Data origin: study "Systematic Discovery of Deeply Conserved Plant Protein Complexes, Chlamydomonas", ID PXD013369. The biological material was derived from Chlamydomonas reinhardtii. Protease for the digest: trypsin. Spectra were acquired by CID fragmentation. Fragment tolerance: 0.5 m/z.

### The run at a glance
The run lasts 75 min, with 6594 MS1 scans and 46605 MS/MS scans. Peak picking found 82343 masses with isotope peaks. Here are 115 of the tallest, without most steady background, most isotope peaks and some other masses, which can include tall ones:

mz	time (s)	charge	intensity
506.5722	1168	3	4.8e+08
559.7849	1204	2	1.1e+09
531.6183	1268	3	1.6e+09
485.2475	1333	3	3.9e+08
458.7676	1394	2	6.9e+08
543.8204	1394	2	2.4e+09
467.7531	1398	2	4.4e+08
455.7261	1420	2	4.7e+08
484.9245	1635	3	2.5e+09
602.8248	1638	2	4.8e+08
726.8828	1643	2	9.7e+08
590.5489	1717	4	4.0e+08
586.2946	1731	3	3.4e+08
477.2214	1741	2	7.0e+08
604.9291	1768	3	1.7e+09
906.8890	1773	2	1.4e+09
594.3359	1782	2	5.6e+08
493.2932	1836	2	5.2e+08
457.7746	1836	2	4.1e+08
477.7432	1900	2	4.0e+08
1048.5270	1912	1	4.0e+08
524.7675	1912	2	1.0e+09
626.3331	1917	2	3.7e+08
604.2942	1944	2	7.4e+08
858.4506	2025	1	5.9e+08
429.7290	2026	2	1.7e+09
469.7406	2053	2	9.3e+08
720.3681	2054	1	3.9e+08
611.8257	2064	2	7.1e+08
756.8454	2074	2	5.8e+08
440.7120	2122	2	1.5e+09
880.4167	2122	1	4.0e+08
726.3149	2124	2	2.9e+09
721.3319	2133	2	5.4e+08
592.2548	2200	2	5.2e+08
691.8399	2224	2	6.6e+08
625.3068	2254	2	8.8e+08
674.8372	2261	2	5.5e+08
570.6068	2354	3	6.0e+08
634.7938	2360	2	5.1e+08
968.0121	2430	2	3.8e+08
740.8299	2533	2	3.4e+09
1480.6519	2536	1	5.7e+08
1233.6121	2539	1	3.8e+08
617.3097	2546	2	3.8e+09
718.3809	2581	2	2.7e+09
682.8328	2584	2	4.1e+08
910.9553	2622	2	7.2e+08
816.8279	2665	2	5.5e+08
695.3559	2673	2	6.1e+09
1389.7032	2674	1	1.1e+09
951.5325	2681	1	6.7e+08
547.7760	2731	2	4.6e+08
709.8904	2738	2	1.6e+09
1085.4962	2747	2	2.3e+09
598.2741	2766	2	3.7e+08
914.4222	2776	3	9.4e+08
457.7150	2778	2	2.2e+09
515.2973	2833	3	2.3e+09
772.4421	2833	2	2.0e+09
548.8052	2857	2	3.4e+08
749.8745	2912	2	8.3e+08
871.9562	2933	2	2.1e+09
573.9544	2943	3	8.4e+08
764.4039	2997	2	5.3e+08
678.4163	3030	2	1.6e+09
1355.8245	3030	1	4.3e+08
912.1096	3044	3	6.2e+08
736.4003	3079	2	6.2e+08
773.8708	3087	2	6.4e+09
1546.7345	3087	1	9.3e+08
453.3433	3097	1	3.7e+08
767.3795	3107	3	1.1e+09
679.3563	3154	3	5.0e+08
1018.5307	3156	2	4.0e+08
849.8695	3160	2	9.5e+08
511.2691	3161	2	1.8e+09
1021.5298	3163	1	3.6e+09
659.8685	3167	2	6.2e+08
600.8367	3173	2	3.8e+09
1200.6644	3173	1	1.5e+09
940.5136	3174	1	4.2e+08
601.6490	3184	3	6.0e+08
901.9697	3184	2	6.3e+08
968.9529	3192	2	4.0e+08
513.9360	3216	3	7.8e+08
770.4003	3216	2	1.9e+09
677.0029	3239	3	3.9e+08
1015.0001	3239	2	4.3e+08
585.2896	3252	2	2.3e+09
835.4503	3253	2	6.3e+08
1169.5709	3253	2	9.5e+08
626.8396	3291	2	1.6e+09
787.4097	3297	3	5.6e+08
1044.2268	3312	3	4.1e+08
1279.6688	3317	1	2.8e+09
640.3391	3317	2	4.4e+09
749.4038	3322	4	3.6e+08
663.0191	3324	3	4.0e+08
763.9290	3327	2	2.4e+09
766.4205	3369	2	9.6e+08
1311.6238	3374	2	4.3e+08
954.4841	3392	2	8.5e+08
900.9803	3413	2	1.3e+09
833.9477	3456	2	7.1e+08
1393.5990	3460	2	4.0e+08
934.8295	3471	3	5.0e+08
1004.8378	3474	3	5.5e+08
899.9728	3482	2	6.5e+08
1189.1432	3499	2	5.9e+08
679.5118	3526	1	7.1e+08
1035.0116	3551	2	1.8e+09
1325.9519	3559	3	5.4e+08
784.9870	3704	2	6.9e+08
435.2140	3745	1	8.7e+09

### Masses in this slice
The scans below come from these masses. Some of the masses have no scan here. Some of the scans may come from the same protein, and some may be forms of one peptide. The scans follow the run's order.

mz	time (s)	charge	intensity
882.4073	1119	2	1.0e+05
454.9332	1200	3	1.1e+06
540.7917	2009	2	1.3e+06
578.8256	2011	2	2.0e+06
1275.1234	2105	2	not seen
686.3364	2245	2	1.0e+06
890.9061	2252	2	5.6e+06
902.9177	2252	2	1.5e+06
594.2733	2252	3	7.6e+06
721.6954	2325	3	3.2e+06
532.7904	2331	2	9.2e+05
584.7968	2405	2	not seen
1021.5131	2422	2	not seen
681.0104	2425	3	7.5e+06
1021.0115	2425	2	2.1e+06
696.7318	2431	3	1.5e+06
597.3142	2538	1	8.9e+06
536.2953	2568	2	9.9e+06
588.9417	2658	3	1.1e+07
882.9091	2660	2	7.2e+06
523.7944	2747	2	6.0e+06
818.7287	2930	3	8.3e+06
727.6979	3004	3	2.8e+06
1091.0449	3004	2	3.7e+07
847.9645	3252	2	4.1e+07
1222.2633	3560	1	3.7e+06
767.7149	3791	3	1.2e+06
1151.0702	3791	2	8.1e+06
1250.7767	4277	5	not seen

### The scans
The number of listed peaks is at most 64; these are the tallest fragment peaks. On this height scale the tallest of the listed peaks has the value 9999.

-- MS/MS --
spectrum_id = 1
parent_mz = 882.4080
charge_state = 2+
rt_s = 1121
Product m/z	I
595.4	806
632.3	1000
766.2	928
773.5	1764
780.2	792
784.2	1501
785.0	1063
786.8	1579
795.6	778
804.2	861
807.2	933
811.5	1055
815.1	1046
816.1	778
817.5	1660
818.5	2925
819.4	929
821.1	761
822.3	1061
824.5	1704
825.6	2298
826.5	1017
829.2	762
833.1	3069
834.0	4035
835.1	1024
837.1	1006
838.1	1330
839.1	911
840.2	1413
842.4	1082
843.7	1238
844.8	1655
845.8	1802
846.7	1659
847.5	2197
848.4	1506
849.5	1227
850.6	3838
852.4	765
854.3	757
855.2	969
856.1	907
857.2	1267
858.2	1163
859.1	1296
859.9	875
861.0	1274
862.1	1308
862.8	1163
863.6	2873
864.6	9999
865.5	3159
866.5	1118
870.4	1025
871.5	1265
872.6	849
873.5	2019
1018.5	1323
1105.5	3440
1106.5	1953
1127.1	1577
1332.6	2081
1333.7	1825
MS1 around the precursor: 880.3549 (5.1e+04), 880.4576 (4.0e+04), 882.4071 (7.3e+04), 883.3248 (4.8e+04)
Peak assignments: 632.3 y8, 773.5 y21++, 817.5 y11, 842.4 b11-H2O, 873.5 parent-H2O++, 1018.5 y14, 1105.5 y15, 1106.5 y15 M+1, 1332.6 y18, 1333.7 y18 M+1
ID: AM[+15.9949]GGVGGISGGSGGAGGGGAASR (very likely, 90%)
From: 6-phosphofructo-2-kinase domain-containing protein (CHLRE_16g652150v5, A0A2K3CSW6)

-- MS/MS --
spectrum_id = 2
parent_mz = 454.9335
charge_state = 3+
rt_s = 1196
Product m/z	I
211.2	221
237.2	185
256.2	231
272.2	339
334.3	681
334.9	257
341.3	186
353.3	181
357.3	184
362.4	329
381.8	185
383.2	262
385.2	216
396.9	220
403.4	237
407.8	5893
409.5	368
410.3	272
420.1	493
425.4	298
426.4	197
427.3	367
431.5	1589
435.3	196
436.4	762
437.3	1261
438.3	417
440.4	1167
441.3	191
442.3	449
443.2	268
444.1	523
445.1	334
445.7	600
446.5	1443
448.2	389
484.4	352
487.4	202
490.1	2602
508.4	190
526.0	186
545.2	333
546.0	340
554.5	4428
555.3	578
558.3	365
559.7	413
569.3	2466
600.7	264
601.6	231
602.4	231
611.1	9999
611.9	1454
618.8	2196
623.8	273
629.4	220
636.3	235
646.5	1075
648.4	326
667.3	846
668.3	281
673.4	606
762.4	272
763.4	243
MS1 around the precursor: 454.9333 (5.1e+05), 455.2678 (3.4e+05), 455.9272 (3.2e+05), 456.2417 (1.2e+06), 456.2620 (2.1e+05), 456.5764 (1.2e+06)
Peak assignments: 256.2 b3, 272.2 y2, 385.2 b4, 407.8 y11+++, 431.5 y12+++ or y8-H2O++, 440.4 y8++, 484.4 b5, 487.4 y4, 490.1 y9++, 554.5 y10++, 558.3 y5, 611.1 y11++, 629.4 y6, 646.5 y12++
ID: AALEVHLAASKPR (near certain, 99%)
From: Peptidase S59 domain-containing protein (CHLRE_02g086887v5, A0A2K3E0Z7)

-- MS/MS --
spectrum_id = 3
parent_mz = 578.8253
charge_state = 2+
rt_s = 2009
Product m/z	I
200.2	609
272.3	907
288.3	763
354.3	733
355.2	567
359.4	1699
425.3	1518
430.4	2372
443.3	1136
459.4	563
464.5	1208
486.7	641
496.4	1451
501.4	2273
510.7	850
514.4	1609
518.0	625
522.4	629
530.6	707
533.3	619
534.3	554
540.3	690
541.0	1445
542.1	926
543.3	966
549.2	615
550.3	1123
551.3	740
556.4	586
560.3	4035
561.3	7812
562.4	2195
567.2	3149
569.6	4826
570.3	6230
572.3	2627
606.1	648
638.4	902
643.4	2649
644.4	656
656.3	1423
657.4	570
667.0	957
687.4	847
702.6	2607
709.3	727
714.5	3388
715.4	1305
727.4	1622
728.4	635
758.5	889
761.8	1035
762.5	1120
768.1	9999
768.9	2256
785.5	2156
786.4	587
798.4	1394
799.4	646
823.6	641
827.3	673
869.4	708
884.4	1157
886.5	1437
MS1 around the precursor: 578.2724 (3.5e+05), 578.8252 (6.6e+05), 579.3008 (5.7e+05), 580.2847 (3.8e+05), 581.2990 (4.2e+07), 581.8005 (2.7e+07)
Peak assignments: 200.2 b3, 288.3 y2, 354.3 b5-H2O, 359.4 y3, 425.3 b6-H2O, 430.4 y4, 443.3 b6, 496.4 b7-H2O, 501.4 y5, 514.4 b7, 543.3 y13++, 567.2 b8-H2O, 570.3 parent-H2O++, 572.3 y6, 638.4 b9-H2O, 643.4 y7, 644.4 y7 M+1, 656.3 b9, 657.4 b9 M+1, 709.3 b10-H2O, 714.5 y8, 715.4 y8 M+1, 727.4 b10, 728.4 b10 M+1, 785.5 y9, 786.4 y9 M+1, 798.4 b11, 799.4 b11 M+1, 869.4 b12, 886.5 y10
ID: AGAATAAAAAAALR (near certain, 99%)
From: Peptidase S59 domain-containing protein (CHLRE_02g086887v5, A0A2K3E0Z7)

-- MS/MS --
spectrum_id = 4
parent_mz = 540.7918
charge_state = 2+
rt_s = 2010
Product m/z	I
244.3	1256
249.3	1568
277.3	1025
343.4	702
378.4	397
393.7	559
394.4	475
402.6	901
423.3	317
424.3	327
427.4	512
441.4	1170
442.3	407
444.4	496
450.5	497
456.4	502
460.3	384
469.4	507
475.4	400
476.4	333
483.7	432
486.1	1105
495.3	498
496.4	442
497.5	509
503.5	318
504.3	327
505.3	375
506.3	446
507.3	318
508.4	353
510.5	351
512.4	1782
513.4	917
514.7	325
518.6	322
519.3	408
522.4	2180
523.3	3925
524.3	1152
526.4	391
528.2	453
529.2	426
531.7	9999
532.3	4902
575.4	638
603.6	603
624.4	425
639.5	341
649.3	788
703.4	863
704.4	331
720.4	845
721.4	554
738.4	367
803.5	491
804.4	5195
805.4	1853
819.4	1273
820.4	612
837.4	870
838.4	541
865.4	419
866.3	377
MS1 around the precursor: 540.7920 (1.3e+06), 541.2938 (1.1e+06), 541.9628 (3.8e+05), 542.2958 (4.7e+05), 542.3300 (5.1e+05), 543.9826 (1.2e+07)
Peak assignments: 244.3 y2, 249.3 a2, 277.3 b2, 343.4 y3, 378.4 b3, 402.6 y7++, 506.3 b4, 531.7 parent-H2O++, 575.4 y5, 703.4 y6, 704.4 y6 M+1, 720.4 b6-H2O, 738.4 b6, 804.4 y7, 805.4 y7 M+1, 819.4 b7-H2O, 837.4 b7, 838.4 b7 M+1
ID: YLTQMTVPK (near certain, 99%)
From: Uncharacterized protein (CHLRE_03g182350v5, A0A2K3DXU2)

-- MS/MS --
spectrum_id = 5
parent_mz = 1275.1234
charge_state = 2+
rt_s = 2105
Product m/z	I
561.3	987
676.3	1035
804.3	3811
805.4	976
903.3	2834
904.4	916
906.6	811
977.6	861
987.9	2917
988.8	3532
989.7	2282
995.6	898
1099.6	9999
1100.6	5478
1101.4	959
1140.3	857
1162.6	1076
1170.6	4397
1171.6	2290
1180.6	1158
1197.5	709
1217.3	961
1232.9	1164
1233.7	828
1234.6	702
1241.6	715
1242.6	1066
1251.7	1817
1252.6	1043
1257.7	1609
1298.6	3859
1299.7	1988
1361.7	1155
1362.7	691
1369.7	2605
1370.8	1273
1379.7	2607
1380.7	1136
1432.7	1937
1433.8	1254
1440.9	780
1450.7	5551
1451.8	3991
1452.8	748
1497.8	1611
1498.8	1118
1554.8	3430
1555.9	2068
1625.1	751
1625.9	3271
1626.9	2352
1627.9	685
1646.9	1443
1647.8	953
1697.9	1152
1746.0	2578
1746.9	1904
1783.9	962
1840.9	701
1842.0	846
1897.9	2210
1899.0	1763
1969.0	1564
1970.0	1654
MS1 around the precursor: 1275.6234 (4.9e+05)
Peak assignments: 561.3 y5, 676.3 y6, 804.3 y8, 805.4 y8 M+1, 903.3 y9, 904.4 y9 M+1, 906.6 b13-H2O, 977.6 b14-H2O, 995.6 b14, 1099.6 y11, 1100.6 y11 M+1, 1140.3 y28++, 1162.6 b17-H2O, 1170.6 y12, 1171.6 y12 M+1, 1180.6 b17, 1197.5 y30++, 1233.7 b18-H2O, 1241.6 y13, 1251.7 b18, 1252.6 b18 M+1, 1298.6 y14, 1299.7 y14 M+1, 1361.7 b20-H2O, 1369.7 y15, 1370.8 y15 M+1, 1379.7 b20, 1380.7 b20 M+1, 1432.7 b21-H2O, 1433.8 b21-H2O M+1, 1440.9 y16, 1450.7 b21, 1451.8 b21 M+1, 1497.8 y17, 1498.8 y17 M+1, 1554.8 y18, 1555.9 y18 M+1, 1625.9 y19, 1626.9 y19 M+1, 1646.9 b23, 1647.8 b23 M+1, 1746.0 b24, 1746.9 b24 M+1, 1783.9 y21, 1840.9 y22, 1842.0 y22 M+1, 1897.9 y23, 1899.0 y23 M+1, 1969.0 y24, 1970.0 y24 M+1
ID: VGGGPAAAAGGSAAGGAAGAAPVVGADEGAER (near certain, 99%)
From: Peptidase S59 domain-containing protein (CHLRE_02g086887v5, A0A2K3E0Z7)

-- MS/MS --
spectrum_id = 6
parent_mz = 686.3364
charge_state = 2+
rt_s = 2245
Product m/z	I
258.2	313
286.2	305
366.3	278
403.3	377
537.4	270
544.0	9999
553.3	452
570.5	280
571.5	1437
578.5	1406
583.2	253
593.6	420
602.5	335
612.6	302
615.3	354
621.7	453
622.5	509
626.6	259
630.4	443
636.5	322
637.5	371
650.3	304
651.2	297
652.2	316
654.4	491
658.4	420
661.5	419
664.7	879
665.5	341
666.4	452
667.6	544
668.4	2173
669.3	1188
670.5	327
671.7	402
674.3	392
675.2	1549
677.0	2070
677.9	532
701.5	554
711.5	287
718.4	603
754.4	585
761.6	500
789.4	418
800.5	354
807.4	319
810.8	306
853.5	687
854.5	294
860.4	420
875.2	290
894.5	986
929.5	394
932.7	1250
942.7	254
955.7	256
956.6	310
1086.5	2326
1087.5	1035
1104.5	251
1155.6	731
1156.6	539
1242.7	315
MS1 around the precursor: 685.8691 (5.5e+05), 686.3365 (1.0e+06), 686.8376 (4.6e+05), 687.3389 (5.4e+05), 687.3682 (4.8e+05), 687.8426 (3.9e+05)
Peak assignments: 258.2 a2, 286.2 b2, 544.0 y12++, 583.2 b5, 654.4 b6, 661.5 y7, 701.5 y8-NH3, 711.5 b7, 718.4 y8, 789.4 y9, 853.5 a9, 860.4 y10, 1086.5 y12, 1087.5 y12 M+1
ID: WVPEAAGGLDGGSR (very likely, 90%)
From: 6-phosphofructo-2-kinase domain-containing protein (CHLRE_16g652150v5, A0A2K3CSW6)

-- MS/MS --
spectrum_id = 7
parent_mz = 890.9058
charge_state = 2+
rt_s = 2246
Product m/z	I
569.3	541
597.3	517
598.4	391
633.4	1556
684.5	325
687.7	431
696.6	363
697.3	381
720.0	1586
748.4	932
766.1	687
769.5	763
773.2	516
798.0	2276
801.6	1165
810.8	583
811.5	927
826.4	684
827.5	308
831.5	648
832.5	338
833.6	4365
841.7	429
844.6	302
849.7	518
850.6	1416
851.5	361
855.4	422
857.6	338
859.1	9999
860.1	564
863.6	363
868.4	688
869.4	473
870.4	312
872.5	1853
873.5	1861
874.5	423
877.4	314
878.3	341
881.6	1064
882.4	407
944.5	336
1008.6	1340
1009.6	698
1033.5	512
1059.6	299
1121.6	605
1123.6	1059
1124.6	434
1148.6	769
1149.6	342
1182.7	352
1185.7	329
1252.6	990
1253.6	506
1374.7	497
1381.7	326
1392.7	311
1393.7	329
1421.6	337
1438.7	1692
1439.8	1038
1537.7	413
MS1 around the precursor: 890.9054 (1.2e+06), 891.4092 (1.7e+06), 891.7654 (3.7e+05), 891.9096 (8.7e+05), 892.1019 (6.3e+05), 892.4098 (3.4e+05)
Peak assignments: 633.4 y5, 720.0 y12++, 748.4 y6, 773.2 b8, 798.0 y14++, 833.6 y15++, 868.4 b9-H2O, 869.4 b9-H2O M+1, 877.4 y7-H2O, 1008.6 y8, 1009.6 y8 M+1, 1033.5 b10, 1123.6 y9, 1124.6 y9 M+1, 1148.6 b11, 1149.6 b11 M+1, 1252.6 y10, 1253.6 y10 M+1, 1381.7 y11, 1421.6 y12-NH3, 1438.7 y12, 1439.8 y12 M+1
ID: DAGVGEEDLFDM[+15.9949]NKPK (near certain, 99%)
From: ATP-dependent Clp protease proteolytic subunit (CHLRE_14g619100v5, A0A2K3CXW8)

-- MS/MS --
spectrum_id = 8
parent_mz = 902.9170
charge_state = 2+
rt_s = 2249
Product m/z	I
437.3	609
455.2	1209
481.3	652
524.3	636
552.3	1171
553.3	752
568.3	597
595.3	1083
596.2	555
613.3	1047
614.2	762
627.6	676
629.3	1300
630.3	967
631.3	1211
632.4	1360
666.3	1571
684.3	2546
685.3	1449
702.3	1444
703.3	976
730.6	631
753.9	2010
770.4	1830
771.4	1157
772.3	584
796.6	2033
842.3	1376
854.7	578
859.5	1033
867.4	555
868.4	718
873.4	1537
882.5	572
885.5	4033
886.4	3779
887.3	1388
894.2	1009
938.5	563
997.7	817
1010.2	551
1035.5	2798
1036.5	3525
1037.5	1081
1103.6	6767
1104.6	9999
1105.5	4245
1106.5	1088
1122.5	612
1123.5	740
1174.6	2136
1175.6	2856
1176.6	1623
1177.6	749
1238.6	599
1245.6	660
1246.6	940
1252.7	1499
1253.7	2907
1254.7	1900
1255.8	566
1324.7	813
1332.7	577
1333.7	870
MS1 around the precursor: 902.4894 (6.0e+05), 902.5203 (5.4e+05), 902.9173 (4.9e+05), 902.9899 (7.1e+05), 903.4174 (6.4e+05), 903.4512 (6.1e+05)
Peak assignments: 455.2 b6-H2O, 552.3 y10++, 613.3 b8-H2O, 631.3 b8, 684.3 b9-H2O, 685.3 b9-H2O M+1, 702.3 b9, 868.4 b11-H2O, 894.2 parent-H2O++, 1103.6 y10, 1174.6 y11, 1245.6 y12, 1332.7 y13
ID: EGGGATSAAPSGPMATTWR (very likely, 90%)
From: Peptidase S59 domain-containing protein (CHLRE_02g086887v5, A0A2K3E0Z7)

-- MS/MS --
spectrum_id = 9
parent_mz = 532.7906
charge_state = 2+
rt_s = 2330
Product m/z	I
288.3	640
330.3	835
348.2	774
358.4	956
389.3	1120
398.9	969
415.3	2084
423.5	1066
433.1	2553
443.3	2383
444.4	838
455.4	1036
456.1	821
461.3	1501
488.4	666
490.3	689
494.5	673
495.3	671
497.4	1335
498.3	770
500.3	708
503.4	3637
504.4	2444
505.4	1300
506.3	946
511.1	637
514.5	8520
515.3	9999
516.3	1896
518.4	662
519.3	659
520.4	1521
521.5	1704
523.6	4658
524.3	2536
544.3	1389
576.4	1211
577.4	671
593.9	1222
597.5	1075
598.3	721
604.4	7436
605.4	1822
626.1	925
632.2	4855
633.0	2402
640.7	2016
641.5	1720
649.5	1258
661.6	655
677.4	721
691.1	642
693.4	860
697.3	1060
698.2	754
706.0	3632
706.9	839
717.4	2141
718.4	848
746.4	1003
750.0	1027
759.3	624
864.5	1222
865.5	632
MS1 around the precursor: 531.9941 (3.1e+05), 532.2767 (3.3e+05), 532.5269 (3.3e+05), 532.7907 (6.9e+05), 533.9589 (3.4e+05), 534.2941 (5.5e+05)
Peak assignments: 288.3 y2, 330.3 b3-H2O, 348.2 b3, 389.3 y3, 443.3 b4-H2O, 444.4 b4-H2O M+1, 461.3 b4, 503.4 y4, 523.6 parent-H2O++, 544.3 b5-H2O, 604.4 y5, 605.4 y5 M+1, 717.4 y6, 718.4 y6 M+1, 759.3 b7-H2O, 864.5 y7, 865.5 y7 M+1
ID: EAFLTNTLR (near certain, 99%)
From: Peptidase S59 domain-containing protein (CHLRE_02g086887v5, A0A2K3E0Z7)

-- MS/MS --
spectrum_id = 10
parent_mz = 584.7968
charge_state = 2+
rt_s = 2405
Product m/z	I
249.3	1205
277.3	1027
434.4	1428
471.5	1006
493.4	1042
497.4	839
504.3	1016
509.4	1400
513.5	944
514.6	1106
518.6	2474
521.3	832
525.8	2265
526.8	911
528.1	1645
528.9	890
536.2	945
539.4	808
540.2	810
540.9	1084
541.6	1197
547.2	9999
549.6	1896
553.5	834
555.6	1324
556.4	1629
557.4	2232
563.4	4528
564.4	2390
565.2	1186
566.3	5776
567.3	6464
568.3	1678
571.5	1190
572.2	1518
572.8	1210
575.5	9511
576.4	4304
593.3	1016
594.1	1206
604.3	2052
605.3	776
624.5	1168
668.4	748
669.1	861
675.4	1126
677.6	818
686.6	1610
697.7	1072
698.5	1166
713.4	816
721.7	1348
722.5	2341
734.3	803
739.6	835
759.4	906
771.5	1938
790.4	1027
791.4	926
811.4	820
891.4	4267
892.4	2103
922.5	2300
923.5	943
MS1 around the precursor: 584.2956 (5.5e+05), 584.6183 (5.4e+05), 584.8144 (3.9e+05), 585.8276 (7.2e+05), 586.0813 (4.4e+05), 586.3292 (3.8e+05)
Peak assignments: 249.3 a2, 277.3 b2, 434.4 y4, 493.4 b4, 547.2 y5, 575.5 parent-H2O++, 604.3 y6, 605.3 y6 M+1, 675.4 y7, 734.3 b7, 790.4 y8, 891.4 y9, 892.4 y9 M+1
ID: YLTDAGLAMGR at M+1 (near certain, 99%)
From: Peptidase S59 domain-containing protein (CHLRE_02g086887v5, A0A2K3E0Z7)

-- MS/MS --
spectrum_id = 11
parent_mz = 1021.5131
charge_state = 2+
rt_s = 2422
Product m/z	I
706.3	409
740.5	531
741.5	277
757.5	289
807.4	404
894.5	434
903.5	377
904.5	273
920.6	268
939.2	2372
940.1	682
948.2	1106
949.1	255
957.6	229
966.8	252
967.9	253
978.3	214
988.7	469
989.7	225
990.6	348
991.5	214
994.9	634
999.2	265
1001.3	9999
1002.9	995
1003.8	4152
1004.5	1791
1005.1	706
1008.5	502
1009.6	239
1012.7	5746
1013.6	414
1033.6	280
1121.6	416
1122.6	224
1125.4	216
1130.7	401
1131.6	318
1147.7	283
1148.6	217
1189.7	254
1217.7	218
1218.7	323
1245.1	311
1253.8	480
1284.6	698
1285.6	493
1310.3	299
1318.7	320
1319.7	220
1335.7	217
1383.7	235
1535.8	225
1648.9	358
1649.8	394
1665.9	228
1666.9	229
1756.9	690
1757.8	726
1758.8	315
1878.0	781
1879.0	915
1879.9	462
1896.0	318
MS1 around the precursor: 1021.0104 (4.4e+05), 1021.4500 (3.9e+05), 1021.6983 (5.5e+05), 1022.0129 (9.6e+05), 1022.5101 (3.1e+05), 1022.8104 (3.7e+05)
Peak assignments: 706.3 y6, 740.5 b6-NH3, 741.5 b6-NH3 M+1, 757.5 b6, 807.4 y7, 894.5 y8, 903.5 b7-NH3, 904.5 b7-NH3 M+1, 920.6 b7, 939.2 b16-H2O++, 948.2 b16++ or y16-H2O++, 1008.5 y9, 1009.6 y9 M+1, 1033.6 b8, 1121.6 y10, 1122.6 y10 M+1, 1130.7 b9-NH3, 1131.6 b9-NH3 M+1, 1147.7 b9, 1148.6 b9 M+1, 1217.7 b10-NH3, 1284.6 y11, 1285.6 y11 M+1, 1318.7 b11-NH3, 1319.7 b11-NH3 M+1, 1335.7 b11, 1383.7 y12, 1535.8 b13-NH3, 1648.9 b14-NH3, 1649.8 b14-NH3 M+1, 1665.9 b14, 1666.9 b14 M+1, 1756.9 y15, 1757.8 y15 M+1, 1878.0 b16-NH3, 1879.0 b16-NH3 M+1, 1896.0 y16-NH3
ID: QRPIYVYLNSTGC[+57.0215]INDK at M+1 (near certain, 98%)
From: ATP-dependent Clp protease proteolytic subunit (CHLRE_14g619100v5, A0A2K3CXW8)

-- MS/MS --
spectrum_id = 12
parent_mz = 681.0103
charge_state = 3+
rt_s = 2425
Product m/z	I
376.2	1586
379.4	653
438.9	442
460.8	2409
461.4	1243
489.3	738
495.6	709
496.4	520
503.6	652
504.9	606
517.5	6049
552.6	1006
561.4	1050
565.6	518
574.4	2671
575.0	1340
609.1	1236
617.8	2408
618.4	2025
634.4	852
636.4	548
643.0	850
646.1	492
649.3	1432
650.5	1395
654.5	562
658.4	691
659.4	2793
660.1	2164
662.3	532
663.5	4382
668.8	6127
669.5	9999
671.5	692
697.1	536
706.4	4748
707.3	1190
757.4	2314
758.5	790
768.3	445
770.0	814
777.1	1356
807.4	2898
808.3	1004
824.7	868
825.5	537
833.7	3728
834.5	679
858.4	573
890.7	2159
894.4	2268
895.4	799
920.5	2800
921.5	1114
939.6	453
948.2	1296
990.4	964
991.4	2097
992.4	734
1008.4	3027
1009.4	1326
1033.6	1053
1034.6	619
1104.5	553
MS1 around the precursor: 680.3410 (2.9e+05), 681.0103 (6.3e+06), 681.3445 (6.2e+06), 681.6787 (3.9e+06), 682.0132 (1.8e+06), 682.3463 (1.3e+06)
Peak assignments: 376.2 y3, 379.4 b6++, 460.8 b7++, 489.3 y4, 504.9 y9++, 517.5 b8++, 561.4 y10++, 574.4 b9++, 609.1 b10-H2O++, 617.8 b10++, 643.0 y11++, 649.3 y5, 658.4 b5, 659.4 b11-H2O++, 668.8 b11++, 697.1 b12++, 706.4 y6, 707.3 y6 M+1, 757.4 b6, 758.5 b6 M+1, 777.1 b13++, 807.4 y7, 808.3 y7 M+1, 833.7 b14++, 890.7 b15++, 894.4 y8, 895.4 y8 M+1, 920.5 b7, 921.5 b7 M+1, 948.2 b16++ or y16-H2O++, 990.4 y9-H2O, 991.4 y9-NH3, 992.4 y9-NH3 M+1, 1008.4 y9, 1009.4 y9 M+1, 1033.6 b8, 1034.6 b8 M+1, 1104.5 y10-NH3
ID: QRPIYVYLNSTGC[+57.0215]INDK (near certain, 99%)
From: ATP-dependent Clp protease proteolytic subunit (CHLRE_14g619100v5, A0A2K3CXW8)

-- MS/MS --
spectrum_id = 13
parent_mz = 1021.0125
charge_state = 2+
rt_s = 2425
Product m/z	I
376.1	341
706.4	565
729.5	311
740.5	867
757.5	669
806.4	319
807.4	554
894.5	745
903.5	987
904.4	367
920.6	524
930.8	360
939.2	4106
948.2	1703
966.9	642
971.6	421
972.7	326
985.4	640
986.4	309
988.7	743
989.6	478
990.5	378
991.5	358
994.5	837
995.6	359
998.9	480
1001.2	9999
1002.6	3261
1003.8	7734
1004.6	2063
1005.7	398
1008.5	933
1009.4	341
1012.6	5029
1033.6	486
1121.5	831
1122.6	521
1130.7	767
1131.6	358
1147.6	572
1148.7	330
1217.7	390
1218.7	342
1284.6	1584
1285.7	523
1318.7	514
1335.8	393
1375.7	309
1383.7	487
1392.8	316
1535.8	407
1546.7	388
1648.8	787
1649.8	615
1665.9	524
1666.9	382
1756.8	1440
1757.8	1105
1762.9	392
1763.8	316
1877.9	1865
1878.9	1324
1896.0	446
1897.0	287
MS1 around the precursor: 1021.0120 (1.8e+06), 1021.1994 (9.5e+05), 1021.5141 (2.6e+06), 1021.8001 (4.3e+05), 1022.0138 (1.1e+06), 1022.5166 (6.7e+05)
The same neutral mass as scan 12, at another charge and at about the same time. The peaks in common include that scan's b6, b7, b8, y3, y6, y7, y8 and y9.
Peak assignments: 376.1 y3, 706.4 y6, 729.5 a6, 740.5 b6-NH3, 757.5 b6, 807.4 y7, 894.5 y8, 903.5 b7-NH3, 904.4 b7-NH3 M+1, 920.6 b7, 939.2 b16-H2O++, 948.2 b16++ or y16-H2O++, 1008.5 y9, 1009.4 y9 M+1, 1033.6 b8, 1121.5 y10, 1122.6 y10 M+1, 1130.7 b9-NH3, 1131.6 b9-NH3 M+1, 1147.6 b9, 1148.7 b9 M+1, 1217.7 b10-NH3, 1218.7 b10-NH3 M+1, 1284.6 y11, 1285.7 y11 M+1, 1318.7 b11-NH3, 1335.8 b11, 1375.7 b12-NH3, 1383.7 y12, 1392.8 b12, 1535.8 b13-NH3, 1546.7 y13, 1648.8 b14-NH3, 1649.8 b14-NH3 M+1, 1665.9 b14, 1666.9 b14 M+1, 1756.8 y15, 1757.8 y15 M+1, 1762.9 b15-NH3, 1763.8 b15-NH3 M+1, 1877.9 b16-NH3, 1878.9 b16-NH3 M+1, 1896.0 y16-NH3, 1897.0 y16-NH3 M+1
ID: QRPIYVYLNSTGC[+57.0215]INDK (near certain, 99%)
From: ATP-dependent Clp protease proteolytic subunit (CHLRE_14g619100v5, A0A2K3CXW8)

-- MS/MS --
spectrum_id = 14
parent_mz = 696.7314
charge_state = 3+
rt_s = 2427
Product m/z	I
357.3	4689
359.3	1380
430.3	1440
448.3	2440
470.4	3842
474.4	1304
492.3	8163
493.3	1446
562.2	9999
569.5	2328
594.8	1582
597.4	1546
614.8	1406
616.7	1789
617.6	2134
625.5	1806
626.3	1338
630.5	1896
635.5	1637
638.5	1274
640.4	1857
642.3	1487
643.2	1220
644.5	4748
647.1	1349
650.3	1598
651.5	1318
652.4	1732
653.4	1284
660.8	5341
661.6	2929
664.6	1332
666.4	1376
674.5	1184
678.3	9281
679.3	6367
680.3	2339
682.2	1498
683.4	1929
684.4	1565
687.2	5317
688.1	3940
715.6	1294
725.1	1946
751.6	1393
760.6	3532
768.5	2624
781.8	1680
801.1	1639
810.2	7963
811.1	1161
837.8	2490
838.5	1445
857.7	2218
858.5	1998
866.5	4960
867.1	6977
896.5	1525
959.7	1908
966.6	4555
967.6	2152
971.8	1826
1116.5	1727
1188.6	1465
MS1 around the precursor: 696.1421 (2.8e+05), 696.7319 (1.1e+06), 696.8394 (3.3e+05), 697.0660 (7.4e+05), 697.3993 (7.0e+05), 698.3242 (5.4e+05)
Peak assignments: 357.3 y3, 448.3 b9++, 470.4 y4, 562.2 y12++, 569.5 y5, 625.5 b13++, 640.4 y6, 660.8 b14++, 725.1 b16++, 751.6 b17-H2O++ or y8-NH3, 760.6 b17++, 768.5 y8, 781.8 y17++, 801.1 b18-H2O++, 810.2 b18++, 857.7 b19-H2O++, 866.5 b19++, 896.5 y10, 959.7 y20++, 966.6 b10, 967.6 b10 M+1, 971.8 b21++
ID: AVTVRPSPSAPEGAAGAVLPLK (near certain, 99%)
From: Peptidase S59 domain-containing protein (CHLRE_02g086887v5, A0A2K3E0Z7)

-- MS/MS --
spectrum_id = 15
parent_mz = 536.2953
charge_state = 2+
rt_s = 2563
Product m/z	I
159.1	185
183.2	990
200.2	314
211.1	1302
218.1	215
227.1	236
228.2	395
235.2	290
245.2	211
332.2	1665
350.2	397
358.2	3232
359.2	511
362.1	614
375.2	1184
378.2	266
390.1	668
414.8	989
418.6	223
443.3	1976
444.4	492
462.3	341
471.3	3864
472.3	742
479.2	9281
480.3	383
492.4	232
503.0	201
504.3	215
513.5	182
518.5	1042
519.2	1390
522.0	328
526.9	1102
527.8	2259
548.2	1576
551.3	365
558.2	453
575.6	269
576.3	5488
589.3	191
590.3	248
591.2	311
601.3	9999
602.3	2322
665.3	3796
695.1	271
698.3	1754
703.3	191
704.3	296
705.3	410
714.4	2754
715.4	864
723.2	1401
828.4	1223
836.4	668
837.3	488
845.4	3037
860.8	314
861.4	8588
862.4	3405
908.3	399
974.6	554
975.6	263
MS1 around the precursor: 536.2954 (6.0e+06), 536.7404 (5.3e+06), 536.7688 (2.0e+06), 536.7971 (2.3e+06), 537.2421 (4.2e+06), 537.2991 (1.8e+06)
Peak assignments: 183.2 a2, 211.1 b2, 358.2 b3, 359.2 b3 M+1, 375.2 y3, 443.3 a4, 471.3 b4, 472.3 b4 M+1, 504.3 y4, 601.3 y5, 602.3 y5 M+1, 714.4 y6, 715.4 y6 M+1, 861.4 y7, 862.4 y7 M+1, 974.6 y8, 975.6 y8 M+1
ID: PLFLPEAER (near certain, 99%)
From: ATP-dependent Clp protease proteolytic subunit (CHLRE_14g619100v5, A0A2K3CXW8)

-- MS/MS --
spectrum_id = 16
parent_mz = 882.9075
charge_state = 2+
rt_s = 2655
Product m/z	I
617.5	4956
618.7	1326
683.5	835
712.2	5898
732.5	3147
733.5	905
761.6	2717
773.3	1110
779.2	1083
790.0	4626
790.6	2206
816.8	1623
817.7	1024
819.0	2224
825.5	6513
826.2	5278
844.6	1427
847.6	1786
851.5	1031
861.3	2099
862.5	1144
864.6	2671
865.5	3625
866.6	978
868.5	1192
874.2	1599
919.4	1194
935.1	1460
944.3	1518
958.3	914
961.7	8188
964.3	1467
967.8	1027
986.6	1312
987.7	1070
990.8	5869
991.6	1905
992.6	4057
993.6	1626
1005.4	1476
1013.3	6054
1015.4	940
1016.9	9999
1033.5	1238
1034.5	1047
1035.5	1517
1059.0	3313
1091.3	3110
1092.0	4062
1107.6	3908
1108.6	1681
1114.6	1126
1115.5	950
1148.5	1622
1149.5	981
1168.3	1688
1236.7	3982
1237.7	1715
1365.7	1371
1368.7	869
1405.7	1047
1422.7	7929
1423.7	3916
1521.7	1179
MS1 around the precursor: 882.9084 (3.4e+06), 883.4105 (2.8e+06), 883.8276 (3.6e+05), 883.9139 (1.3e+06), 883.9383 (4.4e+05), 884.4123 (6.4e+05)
Relative to scan 7, this peptide measures about 16.00 Da lighter. The peaks in common include that scan's b8, b10 and b11. Shifted by that mass: scan 7's y5 to 617.5, y6 to 732.5, y8 to 992.6, y9 to 1107.6, y10 to 1236.7.
Peak assignments: 617.5 y5, 618.7 y5 M+1, 683.5 y11++, 712.2 y12++, 732.5 y6, 733.5 y6 M+1, 761.6 y13++ or b14++, 773.3 b8, 790.0 y14++, 825.5 y15++, 868.5 b9-H2O, 874.2 parent-H2O++, 992.6 y8, 993.6 y8 M+1, 1015.4 b10-H2O, 1033.5 b10, 1107.6 y9, 1108.6 y9 M+1, 1148.5 b11, 1149.5 b11 M+1, 1236.7 y10, 1237.7 y10 M+1, 1365.7 y11, 1405.7 y12-NH3, 1422.7 y12, 1423.7 y12 M+1, 1521.7 b14
ID: DAGVGEEDLFDMNKPK (near certain, 99%)
From: ATP-dependent Clp protease proteolytic subunit (CHLRE_14g619100v5, A0A2K3CXW8)

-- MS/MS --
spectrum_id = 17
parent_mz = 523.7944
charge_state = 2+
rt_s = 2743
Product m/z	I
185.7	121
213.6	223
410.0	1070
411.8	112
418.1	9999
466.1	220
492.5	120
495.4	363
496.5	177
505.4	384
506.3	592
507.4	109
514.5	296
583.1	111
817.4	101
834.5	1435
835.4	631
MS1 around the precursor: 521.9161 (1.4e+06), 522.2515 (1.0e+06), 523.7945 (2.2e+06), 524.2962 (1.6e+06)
Peak assignments: 418.1 y7++, 514.5 b5, 834.5 y7, 835.4 y7 M+1
ID: LVPGFMLNR (very likely, 90%)
From: ATP-dependent Clp protease proteolytic subunit (CHLRE_14g619100v5, A0A2K3CXW8)

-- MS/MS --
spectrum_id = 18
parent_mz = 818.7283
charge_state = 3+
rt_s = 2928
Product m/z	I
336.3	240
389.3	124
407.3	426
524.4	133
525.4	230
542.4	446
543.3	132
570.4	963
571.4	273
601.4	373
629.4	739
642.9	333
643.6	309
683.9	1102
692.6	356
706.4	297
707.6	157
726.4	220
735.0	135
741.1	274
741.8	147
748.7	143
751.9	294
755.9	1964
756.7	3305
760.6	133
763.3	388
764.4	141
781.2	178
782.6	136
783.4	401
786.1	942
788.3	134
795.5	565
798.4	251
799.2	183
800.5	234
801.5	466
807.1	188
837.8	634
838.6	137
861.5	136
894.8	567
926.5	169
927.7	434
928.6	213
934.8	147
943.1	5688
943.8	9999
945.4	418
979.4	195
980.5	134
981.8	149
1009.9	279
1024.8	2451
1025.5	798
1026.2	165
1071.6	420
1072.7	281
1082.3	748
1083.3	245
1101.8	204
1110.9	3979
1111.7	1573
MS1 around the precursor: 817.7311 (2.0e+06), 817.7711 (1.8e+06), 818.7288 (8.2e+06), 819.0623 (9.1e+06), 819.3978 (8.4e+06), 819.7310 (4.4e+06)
Peak assignments: 407.3 b4, 570.4 b5, 571.4 b5 M+1, 601.4 y5, 642.9 y11++, 692.6 b12++, 755.9 y13++, 837.8 y14++, 894.8 y15++, 943.1 y16++, 1024.8 y17++, 1071.6 y9, 1072.7 y9 M+1, 1082.3 y18++, 1110.9 y19++
ID: AYGDYPNYPEGRPLFLPEAER (near certain, 99%)
From: ATP-dependent Clp protease proteolytic subunit (CHLRE_14g619100v5, A0A2K3CXW8)

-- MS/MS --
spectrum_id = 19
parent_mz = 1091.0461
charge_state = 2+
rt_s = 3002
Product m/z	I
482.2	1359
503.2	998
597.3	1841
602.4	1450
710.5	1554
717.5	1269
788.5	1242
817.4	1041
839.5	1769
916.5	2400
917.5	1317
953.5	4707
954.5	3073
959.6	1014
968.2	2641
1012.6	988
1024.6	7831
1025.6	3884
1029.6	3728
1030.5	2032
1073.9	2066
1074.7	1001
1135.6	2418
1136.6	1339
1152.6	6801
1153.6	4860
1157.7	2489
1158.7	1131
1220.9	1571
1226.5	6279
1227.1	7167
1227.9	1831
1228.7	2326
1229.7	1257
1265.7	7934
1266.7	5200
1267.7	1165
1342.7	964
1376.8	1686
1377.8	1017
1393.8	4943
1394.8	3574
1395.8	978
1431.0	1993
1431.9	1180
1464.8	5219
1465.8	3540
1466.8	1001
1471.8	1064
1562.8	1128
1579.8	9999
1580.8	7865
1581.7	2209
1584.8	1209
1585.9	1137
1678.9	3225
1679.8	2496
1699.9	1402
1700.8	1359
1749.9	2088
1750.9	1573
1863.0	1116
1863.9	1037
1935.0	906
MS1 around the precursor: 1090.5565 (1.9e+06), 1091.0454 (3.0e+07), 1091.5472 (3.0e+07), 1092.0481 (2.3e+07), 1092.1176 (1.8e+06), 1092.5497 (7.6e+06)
Peak assignments: 482.2 y4, 503.2 b5, 597.3 y5, 602.4 b6, 710.5 y6, 717.5 b7, 788.5 b8, 839.5 y7, 916.5 b9, 917.5 b9 M+1, 953.5 y8, 954.5 y8 M+1, 968.2 y18++, 1012.6 b10-NH3, 1024.6 y9, 1025.6 y9 M+1, 1029.6 b10, 1030.5 b10 M+1, 1135.6 y10-NH3, 1136.6 y10-NH3 M+1, 1152.6 y10, 1153.6 y10 M+1, 1157.7 b11, 1158.7 b11 M+1, 1228.7 b12, 1229.7 b12 M+1, 1265.7 y11, 1266.7 y11 M+1, 1342.7 b13, 1376.8 y12-NH3, 1377.8 y12-NH3 M+1, 1393.8 y12, 1394.8 y12 M+1, 1464.8 y13, 1465.8 y13 M+1, 1471.8 b14, 1562.8 y14-NH3, 1579.8 y14, 1580.8 y14 M+1, 1584.8 b15, 1585.9 b15 M+1, 1678.9 y15, 1679.8 y15 M+1, 1699.9 b16, 1700.8 b16 M+1, 1749.9 y16, 1750.9 y16 M+1, 1863.0 b17, 1863.9 b17 M+1, 1935.0 y18
ID: VFGQAVDAQLQANELDYATK (near certain, 99%)
From: ATP-dependent Clp protease proteolytic subunit (CHLRE_14g619100v5, A0A2K3CXW8)

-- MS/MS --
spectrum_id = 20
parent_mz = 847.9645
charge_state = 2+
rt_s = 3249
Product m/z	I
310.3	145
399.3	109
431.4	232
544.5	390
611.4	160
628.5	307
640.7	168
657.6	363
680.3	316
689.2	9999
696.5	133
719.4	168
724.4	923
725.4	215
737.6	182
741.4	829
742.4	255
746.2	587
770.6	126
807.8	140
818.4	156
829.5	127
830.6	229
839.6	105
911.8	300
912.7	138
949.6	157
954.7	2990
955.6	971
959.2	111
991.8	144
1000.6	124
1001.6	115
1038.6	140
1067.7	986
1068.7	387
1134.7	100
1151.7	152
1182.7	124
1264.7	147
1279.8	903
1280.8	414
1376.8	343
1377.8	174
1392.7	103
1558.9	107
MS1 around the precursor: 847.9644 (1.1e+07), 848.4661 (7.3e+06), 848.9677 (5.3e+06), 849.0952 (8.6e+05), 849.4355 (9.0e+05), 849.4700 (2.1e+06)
Peak assignments: 431.4 y3, 544.5 y4, 628.5 b6, 657.6 y5, 689.2 y12++, 724.4 b7-NH3, 725.4 b7-NH3 M+1, 741.4 b7, 742.4 b7 M+1, 746.2 y13++, 770.6 y6, 954.7 y8, 955.6 y8 M+1, 1038.6 b10, 1067.7 y9, 1068.7 y9 M+1, 1279.8 y11, 1280.8 y11 M+1, 1376.8 y12, 1377.8 y12 M+1
ID: FGNPPDLPSLLLQQR (near certain, 99%)
From: ATP-dependent Clp protease proteolytic subunit (CHLRE_14g619100v5, A0A2K3CXW8)

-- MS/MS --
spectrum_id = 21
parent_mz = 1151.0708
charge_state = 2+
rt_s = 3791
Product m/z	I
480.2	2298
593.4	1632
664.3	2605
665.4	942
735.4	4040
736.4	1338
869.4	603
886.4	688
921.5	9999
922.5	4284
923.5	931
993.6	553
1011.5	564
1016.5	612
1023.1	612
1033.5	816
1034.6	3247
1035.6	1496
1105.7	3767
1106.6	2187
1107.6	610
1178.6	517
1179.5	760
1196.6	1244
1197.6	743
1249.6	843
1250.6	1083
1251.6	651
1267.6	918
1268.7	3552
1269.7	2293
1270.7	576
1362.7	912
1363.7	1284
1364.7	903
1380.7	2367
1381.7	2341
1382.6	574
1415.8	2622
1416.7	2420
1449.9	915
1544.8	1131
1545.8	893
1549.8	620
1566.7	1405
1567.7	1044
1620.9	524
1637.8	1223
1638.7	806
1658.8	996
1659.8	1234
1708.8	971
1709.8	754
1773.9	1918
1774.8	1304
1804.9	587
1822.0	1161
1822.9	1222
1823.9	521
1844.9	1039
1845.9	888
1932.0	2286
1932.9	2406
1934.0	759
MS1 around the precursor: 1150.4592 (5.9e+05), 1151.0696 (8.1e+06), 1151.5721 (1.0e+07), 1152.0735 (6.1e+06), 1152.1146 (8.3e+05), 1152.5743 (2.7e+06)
Peak assignments: 480.2 y4, 593.4 y5, 664.3 y6, 665.4 y6 M+1, 735.4 y7, 736.4 y7 M+1, 869.4 b9-NH3, 886.4 b9, 921.5 y8, 922.5 y8 M+1, 1023.1 y18++, 1033.5 b10, 1034.6 y9, 1035.6 y9 M+1, 1105.7 y10, 1106.6 y10 M+1, 1178.6 b11-H2O, 1179.5 b11-NH3, 1196.6 b11, 1197.6 b11 M+1, 1249.6 b12-H2O, 1250.6 b12-NH3 or y11-H2O, 1267.6 b12, 1268.7 y11, 1269.7 y11 M+1, 1362.7 b13-H2O, 1363.7 b13-NH3, 1364.7 b13-NH3 M+1, 1380.7 b13, 1381.7 b13 M+1, 1415.8 y12, 1416.7 y12 M+1, 1544.8 y13, 1545.8 y13 M+1, 1549.8 b14-NH3, 1566.7 b14, 1567.7 b14 M+1, 1620.9 b15-NH3, 1637.8 b15, 1638.7 b15 M+1, 1658.8 y14, 1659.8 y14 M+1, 1708.8 b16, 1709.8 b16 M+1, 1773.9 y15, 1774.8 y15 M+1, 1804.9 b17-NH3, 1822.0 b17, 1822.9 b17 M+1, 1844.9 y16, 1845.9 y16 M+1, 1932.0 y17, 1932.9 y17 M+1
ID: GQAISADNEFYAIWAALGFTR (near certain, 99%)
From: ATP-dependent Clp protease proteolytic subunit (CHLRE_14g619100v5, A0A2K3CXW8)

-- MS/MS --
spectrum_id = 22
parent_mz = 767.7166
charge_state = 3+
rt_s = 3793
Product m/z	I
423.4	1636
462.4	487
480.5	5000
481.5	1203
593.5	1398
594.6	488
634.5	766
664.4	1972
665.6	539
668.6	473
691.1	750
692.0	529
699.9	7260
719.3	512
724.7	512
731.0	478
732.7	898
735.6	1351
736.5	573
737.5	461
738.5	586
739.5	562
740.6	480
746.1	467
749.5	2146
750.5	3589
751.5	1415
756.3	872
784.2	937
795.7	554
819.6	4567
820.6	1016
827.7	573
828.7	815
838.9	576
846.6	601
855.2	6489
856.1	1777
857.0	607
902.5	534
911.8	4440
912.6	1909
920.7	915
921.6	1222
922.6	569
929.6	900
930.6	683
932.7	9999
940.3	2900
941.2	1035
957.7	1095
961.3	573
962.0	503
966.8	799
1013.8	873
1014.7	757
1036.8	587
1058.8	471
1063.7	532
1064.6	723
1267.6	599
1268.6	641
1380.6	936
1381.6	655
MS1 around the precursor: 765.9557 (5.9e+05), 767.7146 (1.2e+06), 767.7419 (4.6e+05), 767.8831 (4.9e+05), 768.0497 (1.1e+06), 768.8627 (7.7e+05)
The same neutral mass as scan 21, in a different charge state and at about the same time. Shared peaks include that scan's b12, b13, y4, y5, y6, y7 and y8.
Peak assignments: 423.4 y3, 462.4 y4-H2O, 480.5 y4, 481.5 y4 M+1, 593.5 y5, 594.6 y5 M+1, 634.5 b12++, 664.4 y6, 665.6 y6 M+1, 691.1 b13++, 735.6 y7, 736.5 y7 M+1, 784.2 b14++, 819.6 b15++, 855.2 b16++, 911.8 b17++, 921.6 y8, 922.6 y8 M+1, 940.3 b18++, 957.7 y17-H2O++, 966.8 y17++, 1013.8 b19++, 1058.8 y19++, 1267.6 b12, 1380.6 b13, 1381.6 b13 M+1
ID: GQAISADNEFYAIWAALGFTR (near certain, 99%)
From: ATP-dependent Clp protease proteolytic subunit (CHLRE_14g619100v5, A0A2K3CXW8)

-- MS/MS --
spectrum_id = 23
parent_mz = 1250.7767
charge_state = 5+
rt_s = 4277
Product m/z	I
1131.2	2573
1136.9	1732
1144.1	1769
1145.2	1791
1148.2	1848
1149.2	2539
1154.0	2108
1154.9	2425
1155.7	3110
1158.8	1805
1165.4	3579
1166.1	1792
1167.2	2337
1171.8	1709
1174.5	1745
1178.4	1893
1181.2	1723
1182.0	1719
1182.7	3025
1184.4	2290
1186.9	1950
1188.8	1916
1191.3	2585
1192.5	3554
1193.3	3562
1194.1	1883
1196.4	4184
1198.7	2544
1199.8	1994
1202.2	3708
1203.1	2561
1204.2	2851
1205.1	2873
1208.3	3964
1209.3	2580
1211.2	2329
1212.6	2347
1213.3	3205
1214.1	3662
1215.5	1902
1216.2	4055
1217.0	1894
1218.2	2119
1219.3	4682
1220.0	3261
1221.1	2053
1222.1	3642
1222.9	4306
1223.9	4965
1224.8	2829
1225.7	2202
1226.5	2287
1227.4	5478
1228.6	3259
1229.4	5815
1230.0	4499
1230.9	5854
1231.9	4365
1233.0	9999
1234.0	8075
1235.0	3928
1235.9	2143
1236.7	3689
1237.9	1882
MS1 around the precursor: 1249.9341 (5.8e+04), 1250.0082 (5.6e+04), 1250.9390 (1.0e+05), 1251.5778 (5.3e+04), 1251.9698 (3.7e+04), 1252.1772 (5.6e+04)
Peak assignments: no ion series assigned
ID: not identified

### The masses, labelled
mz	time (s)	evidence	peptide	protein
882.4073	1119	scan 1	AM[+15.9949]GGVGGISGGSGGAGGGGAASR	6-phosphofructo-2-kinase domain-containing protein (A0A2K3CSW6)
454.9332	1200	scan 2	AALEVHLAASKPR	Peptidase S59 domain-containing protein (A0A2K3E0Z7)
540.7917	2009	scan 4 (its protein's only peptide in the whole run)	YLTQMTVPK	Uncharacterized protein (A0A2K3DXU2) (rests on one peptide)
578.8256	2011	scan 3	AGAATAAAAAAALR	Peptidase S59 domain-containing protein (A0A2K3E0Z7)
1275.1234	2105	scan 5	VGGGPAAAAGGSAAGGAAGAAPVVGADEGAER	Peptidase S59 domain-containing protein (A0A2K3E0Z7)
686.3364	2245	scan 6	WVPEAAGGLDGGSR	6-phosphofructo-2-kinase domain-containing protein (A0A2K3CSW6)
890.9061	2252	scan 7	DAGVGEEDLFDM[+15.9949]NKPK	ATP-dependent Clp protease proteolytic subunit (A0A2K3CXW8)
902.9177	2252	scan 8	EGGGATSAAPSGPMATTWR	Peptidase S59 domain-containing protein (A0A2K3E0Z7)
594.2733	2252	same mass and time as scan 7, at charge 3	DAGVGEEDLFDM[+15.9949]NKPK	ATP-dependent Clp protease proteolytic subunit (A0A2K3CXW8)
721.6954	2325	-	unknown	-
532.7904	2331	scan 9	EAFLTNTLR	Peptidase S59 domain-containing protein (A0A2K3E0Z7)
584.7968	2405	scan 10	YLTDAGLAMGR at M+1	Peptidase S59 domain-containing protein (A0A2K3E0Z7)
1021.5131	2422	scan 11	QRPIYVYLNSTGC[+57.0215]INDK at M+1	ATP-dependent Clp protease proteolytic subunit (A0A2K3CXW8)
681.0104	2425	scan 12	QRPIYVYLNSTGC[+57.0215]INDK	ATP-dependent Clp protease proteolytic subunit (A0A2K3CXW8)
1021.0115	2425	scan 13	QRPIYVYLNSTGC[+57.0215]INDK	ATP-dependent Clp protease proteolytic subunit (A0A2K3CXW8)
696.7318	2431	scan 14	AVTVRPSPSAPEGAAGAVLPLK	Peptidase S59 domain-containing protein (A0A2K3E0Z7)
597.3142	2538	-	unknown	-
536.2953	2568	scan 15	PLFLPEAER	ATP-dependent Clp protease proteolytic subunit (A0A2K3CXW8)
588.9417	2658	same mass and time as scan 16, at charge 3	DAGVGEEDLFDMNKPK	ATP-dependent Clp protease proteolytic subunit (A0A2K3CXW8)
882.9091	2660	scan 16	DAGVGEEDLFDMNKPK	ATP-dependent Clp protease proteolytic subunit (A0A2K3CXW8)
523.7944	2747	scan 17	LVPGFMLNR	ATP-dependent Clp protease proteolytic subunit (A0A2K3CXW8)
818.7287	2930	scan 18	AYGDYPNYPEGRPLFLPEAER	ATP-dependent Clp protease proteolytic subunit (A0A2K3CXW8)
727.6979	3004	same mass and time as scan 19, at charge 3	VFGQAVDAQLQANELDYATK	ATP-dependent Clp protease proteolytic subunit (A0A2K3CXW8)
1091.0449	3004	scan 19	VFGQAVDAQLQANELDYATK	ATP-dependent Clp protease proteolytic subunit (A0A2K3CXW8)
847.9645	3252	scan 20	FGNPPDLPSLLLQQR	ATP-dependent Clp protease proteolytic subunit (A0A2K3CXW8)
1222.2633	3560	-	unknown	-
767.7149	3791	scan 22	GQAISADNEFYAIWAALGFTR	ATP-dependent Clp protease proteolytic subunit (A0A2K3CXW8)
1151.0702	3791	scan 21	GQAISADNEFYAIWAALGFTR	ATP-dependent Clp protease proteolytic subunit (A0A2K3CXW8)
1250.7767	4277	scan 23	unknown	-

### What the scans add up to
- Scans 1 and 6: 2 peptides of 6-phosphofructo-2-kinase domain-containing protein (CHLRE_16g652150v5, A0A2K3CSW6). These scans cover residues 618-640 and 710-723 of its 1048 residues.
- Scans 2, 3, 5, 8, 9, 10 and 14: 7 peptides of Peptidase S59 domain-containing protein (CHLRE_02g086887v5, A0A2K3E0Z7). These scans cover residues 1328-1360, 1410-1431, 1438-1448, 1514-1526, 2083-2091 and 2219-2250 of its 2327 residues.
- Scans 7, 11, 12, 13, 15, 16, 17, 18, 19, 20, 21 and 22: 8 peptides of ATP-dependent Clp protease proteolytic subunit (CHLRE_14g619100v5, A0A2K3CXW8). These scans cover residues 166-201, 232-269, 314-333, 375-383 and 390-405 of its 411 residues.